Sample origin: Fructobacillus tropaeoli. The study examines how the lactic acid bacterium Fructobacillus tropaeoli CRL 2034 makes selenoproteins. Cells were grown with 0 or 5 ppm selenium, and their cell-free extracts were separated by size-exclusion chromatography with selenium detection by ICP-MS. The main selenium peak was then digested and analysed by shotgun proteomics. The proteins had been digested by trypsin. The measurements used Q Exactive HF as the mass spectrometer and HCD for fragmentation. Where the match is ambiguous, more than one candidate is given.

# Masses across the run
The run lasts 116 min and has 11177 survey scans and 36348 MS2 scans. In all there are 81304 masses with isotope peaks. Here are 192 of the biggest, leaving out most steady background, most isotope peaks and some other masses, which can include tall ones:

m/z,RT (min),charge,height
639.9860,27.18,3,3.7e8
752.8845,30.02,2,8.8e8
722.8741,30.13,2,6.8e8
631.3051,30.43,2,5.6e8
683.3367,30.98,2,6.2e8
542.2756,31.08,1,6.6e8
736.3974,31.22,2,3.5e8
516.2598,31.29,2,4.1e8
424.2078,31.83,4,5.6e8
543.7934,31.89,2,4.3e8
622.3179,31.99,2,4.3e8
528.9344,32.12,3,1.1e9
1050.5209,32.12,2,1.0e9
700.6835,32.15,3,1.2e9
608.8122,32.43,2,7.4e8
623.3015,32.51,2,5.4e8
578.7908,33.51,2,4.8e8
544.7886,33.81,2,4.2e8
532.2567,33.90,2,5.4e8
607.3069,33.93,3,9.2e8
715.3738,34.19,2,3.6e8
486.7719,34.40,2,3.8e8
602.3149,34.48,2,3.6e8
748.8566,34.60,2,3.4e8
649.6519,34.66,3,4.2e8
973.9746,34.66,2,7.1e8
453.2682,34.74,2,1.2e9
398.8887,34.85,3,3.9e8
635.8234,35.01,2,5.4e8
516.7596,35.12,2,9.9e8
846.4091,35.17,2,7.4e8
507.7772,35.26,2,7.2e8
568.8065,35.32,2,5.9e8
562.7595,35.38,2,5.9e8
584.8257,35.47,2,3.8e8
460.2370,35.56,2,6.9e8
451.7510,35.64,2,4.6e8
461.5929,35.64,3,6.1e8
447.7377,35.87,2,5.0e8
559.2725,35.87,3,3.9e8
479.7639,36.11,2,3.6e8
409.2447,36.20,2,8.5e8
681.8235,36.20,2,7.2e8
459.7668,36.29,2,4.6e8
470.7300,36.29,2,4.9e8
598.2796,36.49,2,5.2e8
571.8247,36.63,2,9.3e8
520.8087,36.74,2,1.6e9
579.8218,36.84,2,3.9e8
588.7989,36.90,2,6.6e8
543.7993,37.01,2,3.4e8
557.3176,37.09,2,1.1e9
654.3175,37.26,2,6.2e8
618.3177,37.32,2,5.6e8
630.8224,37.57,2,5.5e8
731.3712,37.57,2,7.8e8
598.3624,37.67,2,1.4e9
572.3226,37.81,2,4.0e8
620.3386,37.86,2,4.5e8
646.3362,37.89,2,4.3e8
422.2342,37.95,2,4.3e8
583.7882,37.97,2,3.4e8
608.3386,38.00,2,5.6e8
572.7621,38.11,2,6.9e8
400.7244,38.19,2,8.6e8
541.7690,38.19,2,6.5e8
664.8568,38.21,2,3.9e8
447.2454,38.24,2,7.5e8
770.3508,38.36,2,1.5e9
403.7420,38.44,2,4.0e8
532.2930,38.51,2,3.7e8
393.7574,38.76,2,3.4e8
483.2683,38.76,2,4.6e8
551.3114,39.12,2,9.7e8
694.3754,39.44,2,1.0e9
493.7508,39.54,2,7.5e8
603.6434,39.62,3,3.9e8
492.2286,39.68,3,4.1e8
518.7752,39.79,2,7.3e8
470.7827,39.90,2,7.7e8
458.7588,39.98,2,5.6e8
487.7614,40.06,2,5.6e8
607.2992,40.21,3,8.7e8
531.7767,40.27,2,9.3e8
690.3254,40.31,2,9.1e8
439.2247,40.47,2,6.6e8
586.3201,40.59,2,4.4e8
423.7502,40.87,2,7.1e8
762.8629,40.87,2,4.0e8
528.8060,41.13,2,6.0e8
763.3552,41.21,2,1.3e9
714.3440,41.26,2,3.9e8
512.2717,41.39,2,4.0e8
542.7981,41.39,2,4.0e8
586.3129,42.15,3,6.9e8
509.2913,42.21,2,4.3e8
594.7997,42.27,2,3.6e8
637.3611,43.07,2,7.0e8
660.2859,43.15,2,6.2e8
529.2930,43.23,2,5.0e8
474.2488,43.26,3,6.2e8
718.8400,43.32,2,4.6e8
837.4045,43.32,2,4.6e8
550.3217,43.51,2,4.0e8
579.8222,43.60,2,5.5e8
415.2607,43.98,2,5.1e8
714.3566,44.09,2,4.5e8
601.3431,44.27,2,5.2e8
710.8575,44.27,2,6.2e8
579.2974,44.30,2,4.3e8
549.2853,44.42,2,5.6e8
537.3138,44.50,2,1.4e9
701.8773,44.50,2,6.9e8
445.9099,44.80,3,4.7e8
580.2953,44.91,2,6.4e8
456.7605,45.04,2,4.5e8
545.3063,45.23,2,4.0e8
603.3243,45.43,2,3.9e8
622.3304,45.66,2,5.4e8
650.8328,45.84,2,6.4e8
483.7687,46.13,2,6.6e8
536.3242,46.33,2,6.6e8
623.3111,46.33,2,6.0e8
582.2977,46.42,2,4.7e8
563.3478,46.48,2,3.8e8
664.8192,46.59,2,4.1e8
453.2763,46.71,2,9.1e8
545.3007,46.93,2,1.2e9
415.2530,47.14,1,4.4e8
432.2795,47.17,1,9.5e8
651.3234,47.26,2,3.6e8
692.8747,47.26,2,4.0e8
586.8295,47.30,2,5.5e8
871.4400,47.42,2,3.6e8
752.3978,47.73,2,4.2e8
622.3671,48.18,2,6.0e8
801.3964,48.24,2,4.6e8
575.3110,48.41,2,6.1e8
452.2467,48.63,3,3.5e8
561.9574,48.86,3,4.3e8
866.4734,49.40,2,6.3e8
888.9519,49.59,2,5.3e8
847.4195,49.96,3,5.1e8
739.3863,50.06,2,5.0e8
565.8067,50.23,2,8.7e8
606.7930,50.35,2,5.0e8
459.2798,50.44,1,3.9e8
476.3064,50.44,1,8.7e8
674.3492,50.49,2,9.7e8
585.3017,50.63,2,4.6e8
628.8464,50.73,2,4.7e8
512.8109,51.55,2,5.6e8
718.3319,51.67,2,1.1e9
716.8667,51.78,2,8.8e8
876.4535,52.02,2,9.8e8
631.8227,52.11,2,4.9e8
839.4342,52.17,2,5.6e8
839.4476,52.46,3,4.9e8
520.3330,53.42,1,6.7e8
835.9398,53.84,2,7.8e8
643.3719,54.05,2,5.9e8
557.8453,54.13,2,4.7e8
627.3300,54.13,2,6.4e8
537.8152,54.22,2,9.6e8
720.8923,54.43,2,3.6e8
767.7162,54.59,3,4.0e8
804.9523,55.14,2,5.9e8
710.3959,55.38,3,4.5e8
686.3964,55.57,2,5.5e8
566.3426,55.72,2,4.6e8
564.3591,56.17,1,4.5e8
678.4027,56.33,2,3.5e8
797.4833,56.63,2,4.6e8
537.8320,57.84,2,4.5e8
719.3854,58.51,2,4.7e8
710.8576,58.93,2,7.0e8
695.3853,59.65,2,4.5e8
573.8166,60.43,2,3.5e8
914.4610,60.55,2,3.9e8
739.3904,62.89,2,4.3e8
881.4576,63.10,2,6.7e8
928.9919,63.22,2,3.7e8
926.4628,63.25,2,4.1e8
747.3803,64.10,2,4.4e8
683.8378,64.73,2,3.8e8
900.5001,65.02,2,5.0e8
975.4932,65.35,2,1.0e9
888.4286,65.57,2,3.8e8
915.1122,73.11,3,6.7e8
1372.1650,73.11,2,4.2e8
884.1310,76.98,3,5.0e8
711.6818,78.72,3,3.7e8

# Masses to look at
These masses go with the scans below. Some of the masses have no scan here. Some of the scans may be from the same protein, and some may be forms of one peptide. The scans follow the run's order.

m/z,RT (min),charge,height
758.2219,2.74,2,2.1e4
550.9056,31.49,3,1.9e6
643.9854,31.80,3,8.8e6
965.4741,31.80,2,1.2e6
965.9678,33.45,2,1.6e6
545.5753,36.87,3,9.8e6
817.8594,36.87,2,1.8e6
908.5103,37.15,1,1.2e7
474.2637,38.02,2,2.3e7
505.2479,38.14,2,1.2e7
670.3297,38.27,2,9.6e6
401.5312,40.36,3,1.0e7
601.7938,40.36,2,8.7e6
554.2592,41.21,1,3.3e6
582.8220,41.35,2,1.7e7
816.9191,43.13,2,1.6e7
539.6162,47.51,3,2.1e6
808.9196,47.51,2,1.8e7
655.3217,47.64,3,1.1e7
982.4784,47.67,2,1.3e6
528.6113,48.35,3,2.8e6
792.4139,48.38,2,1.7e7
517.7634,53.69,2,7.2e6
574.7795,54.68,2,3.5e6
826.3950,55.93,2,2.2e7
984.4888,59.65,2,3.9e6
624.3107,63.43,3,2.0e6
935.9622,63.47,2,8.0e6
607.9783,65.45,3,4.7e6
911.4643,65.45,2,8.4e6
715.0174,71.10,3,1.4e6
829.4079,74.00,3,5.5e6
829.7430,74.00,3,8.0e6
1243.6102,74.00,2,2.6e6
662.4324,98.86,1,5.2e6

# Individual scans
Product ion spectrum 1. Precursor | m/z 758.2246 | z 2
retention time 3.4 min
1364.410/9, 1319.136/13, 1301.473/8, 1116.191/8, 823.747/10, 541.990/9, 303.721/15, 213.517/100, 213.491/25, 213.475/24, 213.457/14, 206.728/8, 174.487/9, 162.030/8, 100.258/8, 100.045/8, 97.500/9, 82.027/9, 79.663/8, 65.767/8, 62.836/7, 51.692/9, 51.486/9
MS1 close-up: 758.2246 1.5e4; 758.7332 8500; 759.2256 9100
Peak identities: -
Call: not identified

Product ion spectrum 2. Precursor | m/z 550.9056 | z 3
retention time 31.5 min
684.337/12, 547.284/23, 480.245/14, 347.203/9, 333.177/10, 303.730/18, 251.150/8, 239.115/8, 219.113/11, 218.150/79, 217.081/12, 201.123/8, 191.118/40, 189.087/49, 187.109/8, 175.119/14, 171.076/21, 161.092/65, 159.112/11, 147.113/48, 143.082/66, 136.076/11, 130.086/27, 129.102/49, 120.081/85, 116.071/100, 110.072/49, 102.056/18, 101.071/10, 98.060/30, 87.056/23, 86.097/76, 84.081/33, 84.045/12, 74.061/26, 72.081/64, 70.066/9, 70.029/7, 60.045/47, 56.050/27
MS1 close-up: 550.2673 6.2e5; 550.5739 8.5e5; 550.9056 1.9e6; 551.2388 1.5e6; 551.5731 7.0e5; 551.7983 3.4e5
Peak identities: 175.119 is y1+ | 347.203 is y3+ | 547.284 is y5+ | 684.337 is y6+ | 219.113 is b2+ | 191.118 is a2+ | 74.061 is imm(T) | 84.045 is imm(E-H2O) | 86.097 is imm(L/I) | 102.056 is imm(E) | 110.072 is imm(H) | 120.081 is imm(F)
Call: AFM(+15.99)EDEDIHAETAR 0.90
Source protein: DNA polymerase I (polA, A0ABM9MRW5)

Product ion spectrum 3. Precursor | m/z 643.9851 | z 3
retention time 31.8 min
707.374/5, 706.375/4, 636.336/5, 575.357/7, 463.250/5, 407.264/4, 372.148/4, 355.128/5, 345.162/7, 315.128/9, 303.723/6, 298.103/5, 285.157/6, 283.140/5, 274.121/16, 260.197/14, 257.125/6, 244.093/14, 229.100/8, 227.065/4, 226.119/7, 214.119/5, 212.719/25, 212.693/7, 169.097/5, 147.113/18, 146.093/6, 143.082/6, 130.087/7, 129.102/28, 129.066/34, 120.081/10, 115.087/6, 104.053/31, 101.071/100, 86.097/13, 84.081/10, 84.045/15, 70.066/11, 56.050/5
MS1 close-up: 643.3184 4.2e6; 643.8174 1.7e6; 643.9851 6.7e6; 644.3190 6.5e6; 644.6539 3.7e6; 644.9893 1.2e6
Peak identities: 147.113 is y1+ | 260.197 is y2+ | 407.264 is y3+ | 575.357 is y5+ | 129.066 is b2+ | 257.125 is b3+ | 372.148 is b4+ | 129.102 is y1-H2O+ | 130.087 is y1-NH3+ | 355.128 is b4-NH3+ | 101.071 is a2+ | 169.097 is int(PA) | 244.093 is int(QD) | 315.128 is int(AQD) | 70.066 is imm(P) | 84.045 is imm(Q-NH3) | 84.081 is imm(K-NH3) | 86.097 is imm(L/I) | 120.081 is imm(F)
Call: GAQDASNGNKPNNSPAFLK 0.90
Source protein: Aldo/keto reductase family (PdxI) (R53137_KAKDMLNK_00488, A0ABM9MRF0)
Probable co-eluting peptide: AAMAAYATATQSK, 2+, precursor 642.82. Ions: 143.082 is b2+ | 274.121 is b3+ | 345.162 is b4+ | 463.250 is y4+ | 706.375 is y7+

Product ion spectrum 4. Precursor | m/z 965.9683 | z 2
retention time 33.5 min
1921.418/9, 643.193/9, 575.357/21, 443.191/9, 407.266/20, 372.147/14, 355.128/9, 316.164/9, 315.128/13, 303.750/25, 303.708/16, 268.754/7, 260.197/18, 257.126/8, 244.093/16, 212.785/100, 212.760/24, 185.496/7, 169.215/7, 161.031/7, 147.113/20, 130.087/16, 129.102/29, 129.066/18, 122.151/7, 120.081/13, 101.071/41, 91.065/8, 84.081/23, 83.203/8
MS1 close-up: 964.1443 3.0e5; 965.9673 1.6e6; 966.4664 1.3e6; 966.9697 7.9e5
Peak identities: 147.113 is y1+ | 260.197 is y2+ | 407.266 is y3+ | 575.357 is y5+ | 129.066 is b2+ | 257.126 is b3+ | 372.147 is b4+ | 443.191 is b5+ | 129.102 is y1-H2O+ | 130.087 is y1-NH3+ | 355.128 is b4-NH3+ | 101.071 is a2+ | 315.128 is int(AQD) | 316.164 is int(PAF) | 84.081 is imm(K-NH3) | 120.081 is imm(F)
Call: GAQDASN(+0.98)GNKPNNSPAFLK 0.45; or GAQDASNGN(+0.98)KPNNSPAFLK 0.20; or GAQDASNGNKPN(+0.98)NSPAFLK 0.15; or GAQDASNGNKPNN(+0.98)SPAFLK 0.10
Source protein: Aldo/keto reductase family (PdxI) (R53137_KAKDMLNK_00488, A0ABM9MRF0)

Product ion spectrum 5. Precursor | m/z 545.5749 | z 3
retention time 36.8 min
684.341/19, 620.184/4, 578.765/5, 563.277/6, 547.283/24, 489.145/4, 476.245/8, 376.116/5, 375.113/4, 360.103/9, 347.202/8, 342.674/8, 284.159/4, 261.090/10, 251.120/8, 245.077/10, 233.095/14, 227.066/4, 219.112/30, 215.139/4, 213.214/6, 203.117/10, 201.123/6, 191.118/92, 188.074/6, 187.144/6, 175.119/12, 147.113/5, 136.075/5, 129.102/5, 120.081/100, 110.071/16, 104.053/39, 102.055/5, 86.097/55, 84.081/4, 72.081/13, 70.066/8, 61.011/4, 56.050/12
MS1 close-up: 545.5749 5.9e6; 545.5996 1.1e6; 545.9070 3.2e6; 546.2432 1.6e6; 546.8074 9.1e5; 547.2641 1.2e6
Compared with scan 2, the neutral mass is about 15.99 Da lighter. The peaks in common include that scan's b2+, y1+, y3+, y5+ and y6+.
Peak identities: 175.119 is y1+ | 347.202 is y3+ | 476.245 is y4+ | 547.283 is y5+ | 684.341 is y6+ | 342.674 is y6++ | 578.765 is y10++ | 219.112 is b2+ | 191.118 is a2+ | 227.066 is int(ED-H2O) | 233.095 is int(ME-CO) | 245.077 is int(ED) | 261.090 is int(ME) | 360.103 is int(DED) | 376.116 is int(MED) | 489.145 is int(EDED) | 86.097 is imm(L/I) | 102.055 is imm(E) | 104.053 is imm(M) | 110.071 is imm(H) | 120.081 is imm(F)
Call: AFMEDEDIHAETAR 0.99
Source protein: DNA polymerase I (polA, A0ABM9MRW5)

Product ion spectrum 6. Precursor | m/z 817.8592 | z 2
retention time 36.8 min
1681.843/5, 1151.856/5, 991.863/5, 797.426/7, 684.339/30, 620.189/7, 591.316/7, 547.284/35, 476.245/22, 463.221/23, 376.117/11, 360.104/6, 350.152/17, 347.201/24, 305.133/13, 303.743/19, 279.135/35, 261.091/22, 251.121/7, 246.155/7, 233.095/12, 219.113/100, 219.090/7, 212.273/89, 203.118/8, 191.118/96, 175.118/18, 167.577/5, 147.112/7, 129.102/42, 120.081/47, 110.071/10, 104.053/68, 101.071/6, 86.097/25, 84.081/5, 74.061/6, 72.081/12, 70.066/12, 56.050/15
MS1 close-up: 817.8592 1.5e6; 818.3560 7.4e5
Same neutral mass as scan 5, in a different charge state and at about the same time. The peaks in common include that scan's b2+, y1+, y3+, y4+, y5+ and y6+.
Peak identities: 175.118 is y1+ | 246.155 is y2+ | 347.201 is y3+ | 476.245 is y4+ | 547.284 is y5+ | 684.339 is y6+ | 797.426 is y7+ | 219.113 is b2+ | 350.152 is b3+ | 191.118 is a2+ | 233.095 is int(ME-CO) | 261.091 is int(ME) | 360.104 is int(DED) | 376.117 is int(MED) | 74.061 is imm(T) | 86.097 is imm(L/I) | 104.053 is imm(M) | 110.071 is imm(H) | 120.081 is imm(F)
Call: AFMEDEDIHAETAR 0.99
Source protein: DNA polymerase I (polA, A0ABM9MRW5)

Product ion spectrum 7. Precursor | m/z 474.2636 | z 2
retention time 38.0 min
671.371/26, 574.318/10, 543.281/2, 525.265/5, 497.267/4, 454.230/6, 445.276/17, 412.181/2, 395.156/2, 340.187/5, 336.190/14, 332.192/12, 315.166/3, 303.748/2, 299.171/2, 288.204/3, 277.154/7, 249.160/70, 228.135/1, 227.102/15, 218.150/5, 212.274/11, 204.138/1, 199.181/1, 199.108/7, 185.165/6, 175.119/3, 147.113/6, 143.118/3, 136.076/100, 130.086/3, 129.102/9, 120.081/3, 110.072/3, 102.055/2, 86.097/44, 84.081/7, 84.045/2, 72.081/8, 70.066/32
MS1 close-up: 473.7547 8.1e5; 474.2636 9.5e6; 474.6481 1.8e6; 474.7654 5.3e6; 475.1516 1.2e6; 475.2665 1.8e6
Peak identities: 147.113 is y1+ | 218.150 is y2+ | 332.192 is y3+ | 445.276 is y4+ | 574.318 is y5+ | 671.371 is y6+ | 336.190 is y6++ | 277.154 is b2+ | 129.102 is y1-H2O+ | 130.086 is y1-NH3+ | 315.166 is y3-NH3+ | 249.160 is a2+ | 199.108 is int(PE-CO) | 227.102 is int(PE) | 228.135 is int(IN) | 299.171 is int(INA) | 340.187 is int(LPE) | 454.230 is int(PEIN) | 525.265 is int(PEINA) | 70.066 is imm(P) | 84.045 is imm(E-H2O) | 84.081 is imm(K-NH3) | 86.097 is imm(L/I) | 102.055 is imm(E) | 136.076 is imm(Y)
Call: YLPEINAK 0.99
Source protein: DNA polymerase I (polA, A0ABM9MRW5)

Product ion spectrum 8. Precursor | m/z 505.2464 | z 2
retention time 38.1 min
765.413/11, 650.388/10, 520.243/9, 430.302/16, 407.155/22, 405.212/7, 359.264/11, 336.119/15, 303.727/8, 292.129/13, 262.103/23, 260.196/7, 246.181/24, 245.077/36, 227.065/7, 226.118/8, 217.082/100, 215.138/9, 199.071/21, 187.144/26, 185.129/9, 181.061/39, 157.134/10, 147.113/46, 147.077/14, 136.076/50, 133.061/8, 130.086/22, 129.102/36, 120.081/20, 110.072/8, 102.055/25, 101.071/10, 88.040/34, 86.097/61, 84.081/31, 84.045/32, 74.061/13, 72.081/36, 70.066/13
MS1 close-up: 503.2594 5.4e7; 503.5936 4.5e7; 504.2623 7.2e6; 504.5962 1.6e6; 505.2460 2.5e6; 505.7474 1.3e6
Peak identities: 147.113 is y1+ | 246.181 is y2+ | 359.264 is y3+ | 430.302 is y4+ | 650.388 is y6+ | 765.413 is y7+ | 245.077 is b2+ | 129.102 is y1-H2O+ | 130.086 is y1-NH3+ | 227.065 is b2-H2O+ | 88.040 is a1+ | 217.082 is a2+ | 157.134 is int(AL-CO) | 185.129 is int(AL) | 292.129 is int(GYA) | 336.119 is int(DGY) | 405.212 is int(GYAL) | 407.155 is int(DGYA) | 72.081 is imm(V) | 84.045 is imm(E-H2O) | 84.081 is imm(K-NH3) | 86.097 is imm(L/I) | 102.055 is imm(E) | 136.076 is imm(Y)
Call: DEDGYALVK 0.99
Source protein: Aldo/keto reductase family (PdxI) (R53137_KAKDMLNK_00488, A0ABM9MRF0)

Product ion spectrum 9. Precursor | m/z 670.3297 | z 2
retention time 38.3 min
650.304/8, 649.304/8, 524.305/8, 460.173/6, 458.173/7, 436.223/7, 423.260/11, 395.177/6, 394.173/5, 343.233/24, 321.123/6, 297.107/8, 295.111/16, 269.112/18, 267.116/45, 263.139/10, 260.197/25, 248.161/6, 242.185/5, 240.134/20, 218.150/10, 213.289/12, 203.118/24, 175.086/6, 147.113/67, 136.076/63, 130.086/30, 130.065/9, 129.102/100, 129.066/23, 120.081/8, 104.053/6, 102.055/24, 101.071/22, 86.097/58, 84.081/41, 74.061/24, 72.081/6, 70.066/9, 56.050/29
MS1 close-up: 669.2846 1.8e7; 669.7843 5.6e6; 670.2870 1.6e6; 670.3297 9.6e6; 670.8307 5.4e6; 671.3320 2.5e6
Peak identities: 147.113 is y1+ | 260.197 is y2+ | 423.260 is y3+ | 524.305 is y4+ | 129.066 is b2+ | 129.102 is y1-H2O+ | 130.086 is y1-NH3+ | 242.185 is y2-H2O+ | 101.071 is a2+ | 74.061 is imm(T) | 84.081 is imm(K-NH3) | 86.097 is imm(L/I) | 102.055 is imm(E) | 136.076 is imm(Y)
Call: GAEKDEWTYLK 0.99
Source protein: Aldo/keto reductase family (PdxI) (R53137_KAKDMLNK_00488, A0ABM9MRF0)

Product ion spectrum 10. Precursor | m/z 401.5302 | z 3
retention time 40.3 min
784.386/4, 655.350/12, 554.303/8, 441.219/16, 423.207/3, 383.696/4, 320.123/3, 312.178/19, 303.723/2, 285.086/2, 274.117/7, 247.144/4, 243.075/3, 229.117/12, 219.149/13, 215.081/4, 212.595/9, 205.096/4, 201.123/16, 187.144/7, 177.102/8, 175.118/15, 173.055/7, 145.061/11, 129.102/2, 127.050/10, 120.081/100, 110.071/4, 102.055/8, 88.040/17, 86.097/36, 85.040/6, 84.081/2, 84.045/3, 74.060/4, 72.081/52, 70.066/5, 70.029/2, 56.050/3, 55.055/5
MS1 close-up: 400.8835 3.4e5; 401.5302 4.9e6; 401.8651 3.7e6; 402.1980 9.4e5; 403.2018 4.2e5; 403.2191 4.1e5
Peak identities: 175.118 is y1+ | 312.178 is y2+ | 441.219 is y3+ | 554.303 is y4+ | 655.350 is y5+ | 784.386 is y6+ | 173.055 is b2+ | 320.123 is b3+ | 423.207 is y3-H2O+ | 383.696 is y6-H2O++ | 88.040 is a1+ | 145.061 is a2+ | 177.102 is int(GF-CO) | 201.123 is int(VE-CO) | 205.096 is int(GF) | 219.149 is int(FV-CO) | 229.117 is int(VE) | 247.144 is int(FV) | 72.081 is imm(V) | 74.060 is imm(T) | 84.045 is imm(E-H2O) | 86.097 is imm(L/I) | 102.055 is imm(E) | 110.071 is imm(H) | 120.081 is imm(F)
Call: DGFVETIEHR 0.99
Source protein: DNA polymerase I (polA, A0ABM9MRW5)

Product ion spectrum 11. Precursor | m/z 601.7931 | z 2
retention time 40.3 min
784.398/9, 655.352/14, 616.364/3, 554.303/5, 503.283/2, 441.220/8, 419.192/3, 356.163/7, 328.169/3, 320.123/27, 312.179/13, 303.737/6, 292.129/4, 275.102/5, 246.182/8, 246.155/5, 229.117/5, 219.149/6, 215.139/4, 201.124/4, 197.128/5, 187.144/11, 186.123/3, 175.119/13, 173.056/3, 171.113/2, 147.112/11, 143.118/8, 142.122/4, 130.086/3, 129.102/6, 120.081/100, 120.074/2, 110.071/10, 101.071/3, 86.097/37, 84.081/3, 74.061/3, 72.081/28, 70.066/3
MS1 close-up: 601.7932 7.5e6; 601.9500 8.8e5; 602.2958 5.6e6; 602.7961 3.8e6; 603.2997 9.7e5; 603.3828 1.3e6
Same neutral mass as scan 10, at another charge and at about the same time. Shared peaks include scan 10's b2+, b3+, y1+, y2+, y3+, y4+, y5+ and y6+.
Peak identities: 175.119 is y1+ | 312.179 is y2+ | 441.220 is y3+ | 554.303 is y4+ | 655.352 is y5+ | 784.398 is y6+ | 173.056 is b2+ | 320.123 is b3+ | 419.192 is b4+ | 292.129 is a3+ | 187.144 is int(TI-CO) | 197.128 is int(TI-H2O) | 201.124 is int(VE-CO) | 215.139 is int(TI) | 229.117 is int(VE) | 72.081 is imm(V) | 74.061 is imm(T) | 86.097 is imm(L/I) | 110.071 is imm(H) | 120.081 is imm(F)
Call: DGFVETIEHR 0.99
Source protein: DNA polymerase I (polA, A0ABM9MRW5)

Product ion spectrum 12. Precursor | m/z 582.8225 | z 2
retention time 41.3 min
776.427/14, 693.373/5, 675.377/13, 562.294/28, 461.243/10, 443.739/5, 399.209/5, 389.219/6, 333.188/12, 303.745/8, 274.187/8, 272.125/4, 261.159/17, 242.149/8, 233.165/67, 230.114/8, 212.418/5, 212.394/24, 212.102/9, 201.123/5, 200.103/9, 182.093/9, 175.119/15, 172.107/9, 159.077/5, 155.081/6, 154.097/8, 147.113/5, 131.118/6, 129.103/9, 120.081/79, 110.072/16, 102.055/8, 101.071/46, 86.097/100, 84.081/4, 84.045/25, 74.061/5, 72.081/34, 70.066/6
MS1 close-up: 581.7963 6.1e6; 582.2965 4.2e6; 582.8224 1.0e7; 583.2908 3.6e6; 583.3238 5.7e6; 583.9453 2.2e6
Peak identities: 175.119 is y1+ | 333.188 is y3+ | 461.243 is y4+ | 562.294 is y5+ | 675.377 is y6+ | 776.427 is y7+ | 261.159 is b2+ | 389.219 is b3+ | 443.739 is y8-H2O++ | 233.165 is a2+ | 159.077 is int(TG) | 212.102 is int(QT-H2O) | 230.114 is int(QT) | 242.149 is int(LQ) | 74.061 is imm(T) | 84.045 is imm(Q-NH3) | 86.097 is imm(L/I) | 101.071 is imm(Q) | 120.081 is imm(F)
Call: FLQTLTQTGR 0.99
Source protein: DNA polymerase I (polA, A0ABM9MRW5)

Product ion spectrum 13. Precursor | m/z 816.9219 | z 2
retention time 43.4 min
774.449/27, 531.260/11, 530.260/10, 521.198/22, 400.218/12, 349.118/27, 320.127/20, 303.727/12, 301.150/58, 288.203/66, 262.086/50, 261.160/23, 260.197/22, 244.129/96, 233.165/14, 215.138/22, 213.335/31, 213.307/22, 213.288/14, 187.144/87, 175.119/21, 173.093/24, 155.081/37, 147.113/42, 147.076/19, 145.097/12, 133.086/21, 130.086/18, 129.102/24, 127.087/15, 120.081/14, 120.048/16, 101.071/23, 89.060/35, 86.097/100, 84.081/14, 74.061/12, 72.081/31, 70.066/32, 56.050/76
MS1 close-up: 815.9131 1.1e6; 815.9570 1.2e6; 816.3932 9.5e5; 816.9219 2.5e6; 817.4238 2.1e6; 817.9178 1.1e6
Peak identities: 147.113 is y1+ | 260.197 is y2+ | 173.093 is b2+ | 320.127 is b3+ | 521.198 is b5+ | 129.102 is y1-H2O+ | 130.086 is y1-NH3+ | 155.081 is b2-H2O+ | 74.061 is a1+ | 145.097 is a2+ | 349.118 is int(M(+15.99)NS) | 70.066 is imm(P) | 84.081 is imm(K-NH3) | 86.097 is imm(L/I) | 101.071 is imm(Q)
Call: TAM(+15.99)NSPIQGSAADIIK 0.90
Source protein: DNA polymerase I (polA, A0ABM9MRW5)

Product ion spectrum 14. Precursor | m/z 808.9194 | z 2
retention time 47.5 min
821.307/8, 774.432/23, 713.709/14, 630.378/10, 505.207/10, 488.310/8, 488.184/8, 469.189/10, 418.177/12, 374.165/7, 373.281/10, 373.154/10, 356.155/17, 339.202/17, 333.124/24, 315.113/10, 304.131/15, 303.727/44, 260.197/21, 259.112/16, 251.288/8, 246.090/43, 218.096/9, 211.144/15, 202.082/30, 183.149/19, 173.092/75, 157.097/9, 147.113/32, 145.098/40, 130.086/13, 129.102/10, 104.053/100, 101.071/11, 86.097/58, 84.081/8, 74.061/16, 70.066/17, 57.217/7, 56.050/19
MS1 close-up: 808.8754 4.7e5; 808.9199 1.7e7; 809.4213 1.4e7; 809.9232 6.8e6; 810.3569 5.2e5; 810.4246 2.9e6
Compared with scan 13, this peptide measures about 16.01 Da lighter. Shared peaks include scan 13's b2+, y1+ and y2+. Shifted by that mass: scan 13's b3+ to 304.131.
Peak identities: 147.113 is y1+ | 260.197 is y2+ | 373.281 is y3+ | 488.310 is y4+ | 630.378 is y6+ | 774.432 is y8+ | 173.092 is b2+ | 304.131 is b3+ | 418.177 is b4+ | 505.207 is b5+ | 129.102 is y1-H2O+ | 130.086 is y1-NH3+ | 488.184 is b5-NH3+ | 74.061 is a1+ | 145.098 is a2+ | 183.149 is int(PI-CO) | 202.082 is int(NS) | 211.144 is int(PI) | 218.096 is int(MN-CO) | 246.090 is int(MN) | 315.113 is int(MNS-H2O) | 333.124 is int(MNS) | 339.202 is int(PIQ) | 70.066 is imm(P) | 84.081 is imm(K-NH3) | 86.097 is imm(L/I) | 101.071 is imm(Q) | 104.053 is imm(M)
Call: TAMNSPIQGSAADIIK 0.99
Source protein: DNA polymerase I (polA, A0ABM9MRW5)

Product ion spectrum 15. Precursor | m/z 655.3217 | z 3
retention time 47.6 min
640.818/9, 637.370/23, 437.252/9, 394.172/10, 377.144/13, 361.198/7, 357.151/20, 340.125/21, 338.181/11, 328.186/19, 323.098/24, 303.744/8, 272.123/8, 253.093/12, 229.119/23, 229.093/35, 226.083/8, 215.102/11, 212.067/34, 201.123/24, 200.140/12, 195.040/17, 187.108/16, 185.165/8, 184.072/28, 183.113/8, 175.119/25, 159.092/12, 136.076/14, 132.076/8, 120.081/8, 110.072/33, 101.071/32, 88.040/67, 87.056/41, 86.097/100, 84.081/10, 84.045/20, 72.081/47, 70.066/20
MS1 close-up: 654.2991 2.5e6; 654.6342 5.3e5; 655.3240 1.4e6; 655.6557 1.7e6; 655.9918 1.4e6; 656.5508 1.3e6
Peak identities: 175.119 is y1+ | 338.181 is y2+ | 437.252 is y3+ | 637.370 is y5+ | 640.818 is y10++ | 229.093 is b2+ | 357.151 is b3+ | 212.067 is b2-NH3+ | 340.125 is b3-NH3+ | 87.056 is a1+ | 183.113 is int(SL-H2O) | 187.108 is int(VD-CO) | 201.123 is int(SL) | 215.102 is int(VD) | 229.119 is int(DI) | 253.093 is int(DH) | 328.186 is int(VDI) | 72.081 is imm(V) | 84.045 is imm(E-H2O) | 86.097 is imm(L/I) | 88.040 is imm(D) | 101.071 is imm(Q) | 110.072 is imm(H) | 136.076 is imm(Y)
Call: NNQVDIVEDHYSLVYR 0.90
Source protein: Aldo/keto reductase family (PdxI) (R53137_KAKDMLNK_00488, A0ABM9MRF0)

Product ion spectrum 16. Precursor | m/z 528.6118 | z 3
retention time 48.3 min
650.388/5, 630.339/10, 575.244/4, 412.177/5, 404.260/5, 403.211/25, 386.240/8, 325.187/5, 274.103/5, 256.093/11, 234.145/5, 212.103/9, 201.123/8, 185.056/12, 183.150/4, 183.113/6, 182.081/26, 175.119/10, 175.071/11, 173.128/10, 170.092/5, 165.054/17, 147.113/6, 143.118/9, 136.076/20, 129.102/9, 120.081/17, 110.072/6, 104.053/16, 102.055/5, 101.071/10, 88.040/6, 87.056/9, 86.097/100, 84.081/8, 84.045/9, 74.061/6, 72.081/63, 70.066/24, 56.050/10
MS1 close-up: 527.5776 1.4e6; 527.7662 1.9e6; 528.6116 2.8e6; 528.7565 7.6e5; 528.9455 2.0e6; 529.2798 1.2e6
Peak identities: 175.119 is y1+ | 403.211 is y3+ | 630.339 is y5+ | 201.123 is b2+ | 183.113 is b2-H2O+ | 173.128 is a2+ | 175.071 is int(SS) | 212.103 is int(PN) | 325.187 is int(PNL) | 70.066 is imm(P) | 72.081 is imm(V) | 84.045 is imm(Q-NH3) | 86.097 is imm(L/I) | 87.056 is imm(N) | 88.040 is imm(D) | 101.071 is imm(Q) | 104.053 is imm(M)
Call: LSSVDPNLQNIPMR 0.90
Source protein: DNA polymerase I (polA, A0ABM9MRW5)

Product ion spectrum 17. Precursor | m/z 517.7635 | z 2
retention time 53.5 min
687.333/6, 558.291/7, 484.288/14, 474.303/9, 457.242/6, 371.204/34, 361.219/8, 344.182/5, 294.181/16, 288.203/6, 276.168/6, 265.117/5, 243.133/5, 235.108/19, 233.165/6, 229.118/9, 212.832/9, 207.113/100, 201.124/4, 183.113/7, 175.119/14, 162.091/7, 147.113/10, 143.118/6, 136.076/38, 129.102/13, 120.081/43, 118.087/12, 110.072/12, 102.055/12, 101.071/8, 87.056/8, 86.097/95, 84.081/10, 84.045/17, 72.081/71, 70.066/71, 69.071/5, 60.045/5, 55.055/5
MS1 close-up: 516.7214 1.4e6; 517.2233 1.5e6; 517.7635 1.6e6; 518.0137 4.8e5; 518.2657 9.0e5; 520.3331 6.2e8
Peak identities: 147.113 is y1+ | 294.181 is y2+ | 457.242 is y3+ | 558.291 is y4+ | 687.333 is y5+ | 235.108 is b2+ | 129.102 is y1-H2O+ | 276.168 is y2-H2O+ | 60.045 is a1+ | 207.113 is a2+ | 243.133 is int(IE) | 265.117 is int(TY) | 344.182 is int(IET) | 84.045 is imm(E-H2O) | 84.081 is imm(K-NH3) | 86.097 is imm(L/I) | 102.055 is imm(E) | 120.081 is imm(F) | 136.076 is imm(Y)
Call: SFIETYFK 0.99
Source protein: DNA polymerase I (polA, A0ABM9MRW5)

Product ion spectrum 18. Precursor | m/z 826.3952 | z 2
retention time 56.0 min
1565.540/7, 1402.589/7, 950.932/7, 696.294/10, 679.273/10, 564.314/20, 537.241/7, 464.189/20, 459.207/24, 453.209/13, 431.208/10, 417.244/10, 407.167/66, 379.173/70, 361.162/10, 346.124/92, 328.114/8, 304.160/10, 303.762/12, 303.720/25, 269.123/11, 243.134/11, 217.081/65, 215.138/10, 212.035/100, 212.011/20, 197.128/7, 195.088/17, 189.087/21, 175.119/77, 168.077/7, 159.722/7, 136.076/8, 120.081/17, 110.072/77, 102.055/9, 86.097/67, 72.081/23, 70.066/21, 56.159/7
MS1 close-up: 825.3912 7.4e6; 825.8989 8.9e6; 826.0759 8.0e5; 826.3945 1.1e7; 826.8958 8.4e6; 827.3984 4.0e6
Peak identities: 175.119 is y1+ | 453.209 is y3+ | 696.294 is y5+ | 217.081 is b2+ | 346.124 is b3+ | 459.207 is b4+ | 679.273 is y5-NH3+ | 328.114 is b3-H2O+ | 189.087 is a2+ | 215.138 is int(EI-CO) | 243.134 is int(EI) | 72.081 is imm(V) | 86.097 is imm(L/I) | 102.055 is imm(E) | 136.076 is imm(Y)
Call: SEEIIGDVIQDYDR 0.90
Source protein: Aldo/keto reductase family (PdxI) (R53137_KAKDMLNK_00488, A0ABM9MRF0)

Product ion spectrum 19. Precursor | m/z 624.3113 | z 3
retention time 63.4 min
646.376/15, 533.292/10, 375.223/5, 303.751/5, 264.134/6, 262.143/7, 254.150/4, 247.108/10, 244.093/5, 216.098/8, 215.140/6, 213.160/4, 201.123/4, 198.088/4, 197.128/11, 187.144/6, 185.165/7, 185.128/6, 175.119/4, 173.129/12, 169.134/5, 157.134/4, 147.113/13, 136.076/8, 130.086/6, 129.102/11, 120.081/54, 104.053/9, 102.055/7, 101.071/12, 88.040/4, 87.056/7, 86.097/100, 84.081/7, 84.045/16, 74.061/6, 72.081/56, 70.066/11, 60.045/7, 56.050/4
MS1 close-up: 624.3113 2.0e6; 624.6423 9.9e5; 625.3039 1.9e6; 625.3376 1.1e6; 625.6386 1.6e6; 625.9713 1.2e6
Peak identities: 147.113 is y1+ | 74.061 is y1++ | 262.143 is y2+ | 375.223 is y3+ | 533.292 is y5+ | 646.376 is y6+ | 129.102 is y1-H2O+ | 130.086 is y1-NH3+ | 101.071 is a1+ | 264.134 is a2+ | 157.134 is int(AL-CO) | 173.129 is int(LS-CO) | 185.128 is int(AL) | 187.144 is int(TI-CO) | 197.128 is int(TI-H2O) | 198.088 is int(SQ-H2O) | 201.123 is int(LS) | 215.140 is int(TI) | 216.098 is int(SQ) | 244.093 is int(QD) | 60.045 is imm(S) | 84.045 is imm(Q-NH3) | 84.081 is imm(K-NH3) | 86.097 is imm(L/I) | 87.056 is imm(N) | 88.040 is imm(D) | 120.081 is imm(F) | 136.076 is imm(Y)
Call: QYSQDQFNTILSALDK 0.90
Source protein: Aldo/keto reductase family (PdxI) (R53137_KAKDMLNK_00488, A0ABM9MRF0)

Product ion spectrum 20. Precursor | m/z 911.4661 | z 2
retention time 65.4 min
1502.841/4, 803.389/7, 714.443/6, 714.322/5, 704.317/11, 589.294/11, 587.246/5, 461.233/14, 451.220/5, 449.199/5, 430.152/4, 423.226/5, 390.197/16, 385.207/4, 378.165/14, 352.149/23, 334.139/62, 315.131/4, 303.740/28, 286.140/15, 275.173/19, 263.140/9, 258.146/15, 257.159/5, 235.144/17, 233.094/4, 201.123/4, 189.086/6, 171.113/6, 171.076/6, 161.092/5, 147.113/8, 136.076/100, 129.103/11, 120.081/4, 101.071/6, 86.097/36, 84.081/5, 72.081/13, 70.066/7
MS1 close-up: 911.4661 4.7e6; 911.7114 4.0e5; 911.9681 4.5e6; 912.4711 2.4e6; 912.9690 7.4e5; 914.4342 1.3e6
Peak identities: 147.113 is y1+ | 275.173 is y2+ | 390.197 is y3+ | 461.233 is y4+ | 589.294 is y5+ | 704.317 is y6+ | 803.389 is y7+ | 189.086 is b2+ | 352.149 is b3+ | 451.220 is b4+ | 129.103 is y1-H2O+ | 257.159 is y2-H2O+ | 258.146 is y2-NH3+ | 171.076 is b2-H2O+ | 334.139 is b3-H2O+ | 161.092 is a2+ | 423.226 is a4+ | 171.113 is int(GL) | 235.144 is int(YV-CO) | 263.140 is int(YV) | 286.140 is int(DGL) | 315.131 is int(DQA) | 378.165 is int(YVD) | 385.207 is int(VDGL) | 72.081 is imm(V) | 84.081 is imm(K-NH3) | 86.097 is imm(L/I) | 101.071 is imm(Q) | 136.076 is imm(Y)
Call: STYVDGLLAVVDQADQK 0.99
Source protein: DNA polymerase I (polA, A0ABM9MRW5)

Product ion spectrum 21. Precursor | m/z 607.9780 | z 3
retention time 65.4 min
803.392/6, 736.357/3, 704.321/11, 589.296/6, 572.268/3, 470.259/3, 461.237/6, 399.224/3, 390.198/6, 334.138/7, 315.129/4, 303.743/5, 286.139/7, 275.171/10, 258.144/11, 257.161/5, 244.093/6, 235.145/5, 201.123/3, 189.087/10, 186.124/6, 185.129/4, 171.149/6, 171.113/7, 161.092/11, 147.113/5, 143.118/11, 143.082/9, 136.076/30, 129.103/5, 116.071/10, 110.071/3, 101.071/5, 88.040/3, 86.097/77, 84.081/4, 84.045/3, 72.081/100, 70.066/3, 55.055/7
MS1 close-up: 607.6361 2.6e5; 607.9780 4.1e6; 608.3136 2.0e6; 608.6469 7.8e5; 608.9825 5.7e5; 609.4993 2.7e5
The same neutral mass as scan 20, at another charge and at about the same time. Shared peaks include scan 20's b2+, y1+, y2+, y3+, y4+, y5+, y6+ and y7+.
Peak identities: 147.113 is y1+ | 275.171 is y2+ | 390.198 is y3+ | 461.237 is y4+ | 589.296 is y5+ | 704.321 is y6+ | 803.392 is y7+ | 189.087 is b2+ | 736.357 is b7+ | 129.103 is y1-H2O+ | 257.161 is y2-H2O+ | 258.144 is y2-NH3+ | 572.268 is y5-NH3+ | 334.138 is b3-H2O+ | 161.092 is a2+ | 143.118 is int(GL-CO) | 171.113 is int(GL) | 185.129 is int(LA) | 244.093 is int(DQ) | 286.139 is int(DGL) | 315.129 is int(DQA) | 399.224 is int(DGLL) | 72.081 is imm(V) | 84.045 is imm(Q-NH3) | 84.081 is imm(K-NH3) | 86.097 is imm(L/I) | 88.040 is imm(D) | 101.071 is imm(Q) | 136.076 is imm(Y)
Call: STYVDGLLAVVDQADQK 0.99
Source protein: DNA polymerase I (polA, A0ABM9MRW5)

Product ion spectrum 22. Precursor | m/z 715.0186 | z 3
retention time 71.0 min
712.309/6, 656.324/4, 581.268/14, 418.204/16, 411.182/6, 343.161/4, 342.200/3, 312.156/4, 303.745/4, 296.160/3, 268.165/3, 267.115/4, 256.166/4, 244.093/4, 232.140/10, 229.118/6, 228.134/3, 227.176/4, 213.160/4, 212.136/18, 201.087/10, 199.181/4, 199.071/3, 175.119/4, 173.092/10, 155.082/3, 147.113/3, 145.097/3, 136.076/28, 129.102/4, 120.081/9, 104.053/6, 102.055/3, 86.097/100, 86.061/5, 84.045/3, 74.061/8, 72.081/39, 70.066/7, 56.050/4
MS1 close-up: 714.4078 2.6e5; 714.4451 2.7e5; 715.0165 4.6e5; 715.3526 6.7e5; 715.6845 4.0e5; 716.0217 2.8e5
Peak identities: 175.119 is y1+ | 232.140 is y2+ | 418.204 is y4+ | 581.268 is y5+ | 712.309 is y6+ | 201.087 is b2+ | 656.324 is b7+ | 296.160 is b3-H2O+ | 102.055 is a1+ | 173.092 is a2+ | 199.181 is int(LI-CO) | 213.160 is int(VL) | 227.176 is int(LI) | 228.134 is int(AGV) | 229.118 is int(LD) | 244.093 is int(DAG) | 256.166 is int(GVV) | 342.200 is int(LID) | 343.161 is int(DAGV) | 72.081 is imm(V) | 74.061 is imm(T) | 84.045 is imm(E-H2O) | 86.097 is imm(L/I) | 104.053 is imm(M) | 136.076 is imm(Y)
Call: EALDAGVVLIDTAYMYGEGR 0.90
Source protein: Aldo/keto reductase family (PdxI) (R53137_KAKDMLNK_00488, A0ABM9MRF0)

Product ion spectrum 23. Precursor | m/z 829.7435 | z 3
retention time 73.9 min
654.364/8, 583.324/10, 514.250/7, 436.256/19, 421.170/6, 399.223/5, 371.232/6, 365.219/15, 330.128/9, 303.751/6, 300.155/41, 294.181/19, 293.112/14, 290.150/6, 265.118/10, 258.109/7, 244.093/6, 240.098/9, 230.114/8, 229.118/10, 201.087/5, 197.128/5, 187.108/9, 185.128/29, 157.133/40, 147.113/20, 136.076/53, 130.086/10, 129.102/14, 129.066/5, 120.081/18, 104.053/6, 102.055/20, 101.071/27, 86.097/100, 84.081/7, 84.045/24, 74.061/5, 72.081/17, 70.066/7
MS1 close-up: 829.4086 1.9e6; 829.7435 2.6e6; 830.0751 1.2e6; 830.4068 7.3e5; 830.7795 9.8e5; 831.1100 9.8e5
Peak identities: 147.113 is y1+ | 74.061 is y1++ | 294.181 is y2+ | 365.219 is y3+ | 436.256 is y4+ | 583.324 is y5+ | 654.364 is y6+ | 185.128 is b2+ | 300.155 is b3+ | 399.223 is b4+ | 514.250 is b5+ | 129.102 is y1-H2O+ | 130.086 is y1-NH3+ | 157.133 is a2+ | 371.232 is a4+ | 201.087 is int(AE) | 229.118 is int(LD) | 230.114 is int(TQ) | 240.098 is int(EQ-H2O) | 244.093 is int(DQ) | 258.109 is int(EQ) | 265.118 is int(EY-CO) | 290.150 is int(AFA) | 293.112 is int(EY) | 330.128 is int(DVD) | 421.170 is int(YEQ) | 72.081 is imm(V) | 84.045 is imm(E-H2O) | 84.081 is imm(K-NH3) | 86.097 is imm(L/I) | 101.071 is imm(Q) | 102.055 is imm(E) | 120.081 is imm(F) | 136.076 is imm(Y)
Call: ALDVDLTQAEYEQIDQAFAAFK via the M+1 peak 0.90
Source protein: Aldo/keto reductase family (PdxI) (R53137_KAKDMLNK_00488, A0ABM9MRF0)

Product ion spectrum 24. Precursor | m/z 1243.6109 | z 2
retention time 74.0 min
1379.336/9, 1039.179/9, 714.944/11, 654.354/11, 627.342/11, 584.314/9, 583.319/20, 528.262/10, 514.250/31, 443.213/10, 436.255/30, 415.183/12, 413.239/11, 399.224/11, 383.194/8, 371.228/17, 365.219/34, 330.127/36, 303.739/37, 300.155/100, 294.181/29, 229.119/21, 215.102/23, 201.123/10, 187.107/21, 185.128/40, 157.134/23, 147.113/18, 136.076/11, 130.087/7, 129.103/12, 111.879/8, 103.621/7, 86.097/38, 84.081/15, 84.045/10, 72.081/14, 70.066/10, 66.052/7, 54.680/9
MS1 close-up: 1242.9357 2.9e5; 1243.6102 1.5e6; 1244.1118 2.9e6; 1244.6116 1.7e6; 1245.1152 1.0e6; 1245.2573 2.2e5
Peak identities: 147.113 is y1+ | 294.181 is y2+ | 365.219 is y3+ | 436.255 is y4+ | 583.319 is y5+ | 654.354 is y6+ | 185.128 is b2+ | 300.155 is b3+ | 399.224 is b4+ | 514.250 is b5+ | 627.342 is b6+ | 129.103 is y1-H2O+ | 130.087 is y1-NH3+ | 157.134 is a2+ | 371.228 is a4+ | 187.107 is int(DV-CO) | 201.123 is int(LD-CO) | 215.102 is int(DV) | 229.119 is int(LD) | 330.127 is int(DVD) | 443.213 is int(LDVD) | 72.081 is imm(V) | 84.045 is imm(E-H2O) | 84.081 is imm(K-NH3) | 86.097 is imm(L/I) | 136.076 is imm(Y)
Call: ALDVDLTQAEYEQIDQAFAAFK 0.99
Source protein: Aldo/keto reductase family (PdxI) (R53137_KAKDMLNK_00488, A0ABM9MRF0)

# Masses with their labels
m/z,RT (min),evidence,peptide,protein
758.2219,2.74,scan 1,unknown,-
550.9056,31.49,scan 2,AFM(+15.99)EDEDIHAETAR,polA
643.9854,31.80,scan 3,GAQDASNGNKPNNSPAFLK,Aldo/keto reductase family (PdxI) (A0ABM9MRF0)
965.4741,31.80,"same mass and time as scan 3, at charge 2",GAQDASNGNKPNNSPAFLK,Aldo/keto reductase family (PdxI) (A0ABM9MRF0)
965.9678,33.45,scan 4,GAQDASN(+0.98)GNKPNNSPAFLK (uncertain),Aldo/keto reductase family (PdxI) (A0ABM9MRF0)
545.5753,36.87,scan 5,AFMEDEDIHAETAR,polA
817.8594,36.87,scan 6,AFMEDEDIHAETAR,polA
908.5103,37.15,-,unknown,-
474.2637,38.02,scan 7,YLPEINAK,polA
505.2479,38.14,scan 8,DEDGYALVK,Aldo/keto reductase family (PdxI) (A0ABM9MRF0)
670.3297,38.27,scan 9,GAEKDEWTYLK,Aldo/keto reductase family (PdxI) (A0ABM9MRF0)
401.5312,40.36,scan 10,DGFVETIEHR,polA
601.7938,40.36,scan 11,DGFVETIEHR,polA
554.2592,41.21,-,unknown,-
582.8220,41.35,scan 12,FLQTLTQTGR,polA
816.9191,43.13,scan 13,TAM(+15.99)NSPIQGSAADIIK,polA
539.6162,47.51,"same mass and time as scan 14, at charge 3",TAMNSPIQGSAADIIK,polA
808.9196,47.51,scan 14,TAMNSPIQGSAADIIK,polA
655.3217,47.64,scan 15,NNQVDIVEDHYSLVYR,Aldo/keto reductase family (PdxI) (A0ABM9MRF0)
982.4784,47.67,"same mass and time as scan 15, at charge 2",NNQVDIVEDHYSLVYR,Aldo/keto reductase family (PdxI) (A0ABM9MRF0)
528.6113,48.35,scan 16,LSSVDPNLQNIPMR,polA
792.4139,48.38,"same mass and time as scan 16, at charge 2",LSSVDPNLQNIPMR,polA
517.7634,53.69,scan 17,SFIETYFK,polA
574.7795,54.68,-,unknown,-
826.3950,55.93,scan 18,SEEIIGDVIQDYDR,Aldo/keto reductase family (PdxI) (A0ABM9MRF0)
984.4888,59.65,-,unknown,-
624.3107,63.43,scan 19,QYSQDQFNTILSALDK,Aldo/keto reductase family (PdxI) (A0ABM9MRF0)
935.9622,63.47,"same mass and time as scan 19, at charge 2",QYSQDQFNTILSALDK,Aldo/keto reductase family (PdxI) (A0ABM9MRF0)
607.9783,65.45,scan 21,STYVDGLLAVVDQADQK,polA
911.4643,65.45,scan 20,STYVDGLLAVVDQADQK,polA
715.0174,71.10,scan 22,EALDAGVVLIDTAYMYGEGR,Aldo/keto reductase family (PdxI) (A0ABM9MRF0)
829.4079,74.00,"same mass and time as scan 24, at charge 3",ALDVDLTQAEYEQIDQAFAAFK,Aldo/keto reductase family (PdxI) (A0ABM9MRF0)
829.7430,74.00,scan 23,ALDVDLTQAEYEQIDQAFAAFK via the M+1 peak,Aldo/keto reductase family (PdxI) (A0ABM9MRF0)
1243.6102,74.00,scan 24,ALDVDLTQAEYEQIDQAFAAFK,Aldo/keto reductase family (PdxI) (A0ABM9MRF0)
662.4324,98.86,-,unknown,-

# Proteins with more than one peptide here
- Scans 2, 5, 6, 7, 10, 11, 12, 13, 14, 16, 17, 20 and 21: 8 peptides of DNA polymerase I (polA, A0ABM9MRW5). These scans cover residues 604-620, 625-648, 693-706, 754-761, 780-789, 792-799 and 810-825 of its 896 residues.
- Scans 3, 4, 8, 9, 15, 18, 19, 22, 23 and 24: 8 peptides of Aldo/keto reductase family (PdxI) (R53137_KAKDMLNK_00488, A0ABM9MRF0). These scans cover residues 35-77, 86-104, 168-194, 226-241 and 286-307 of its 307 residues.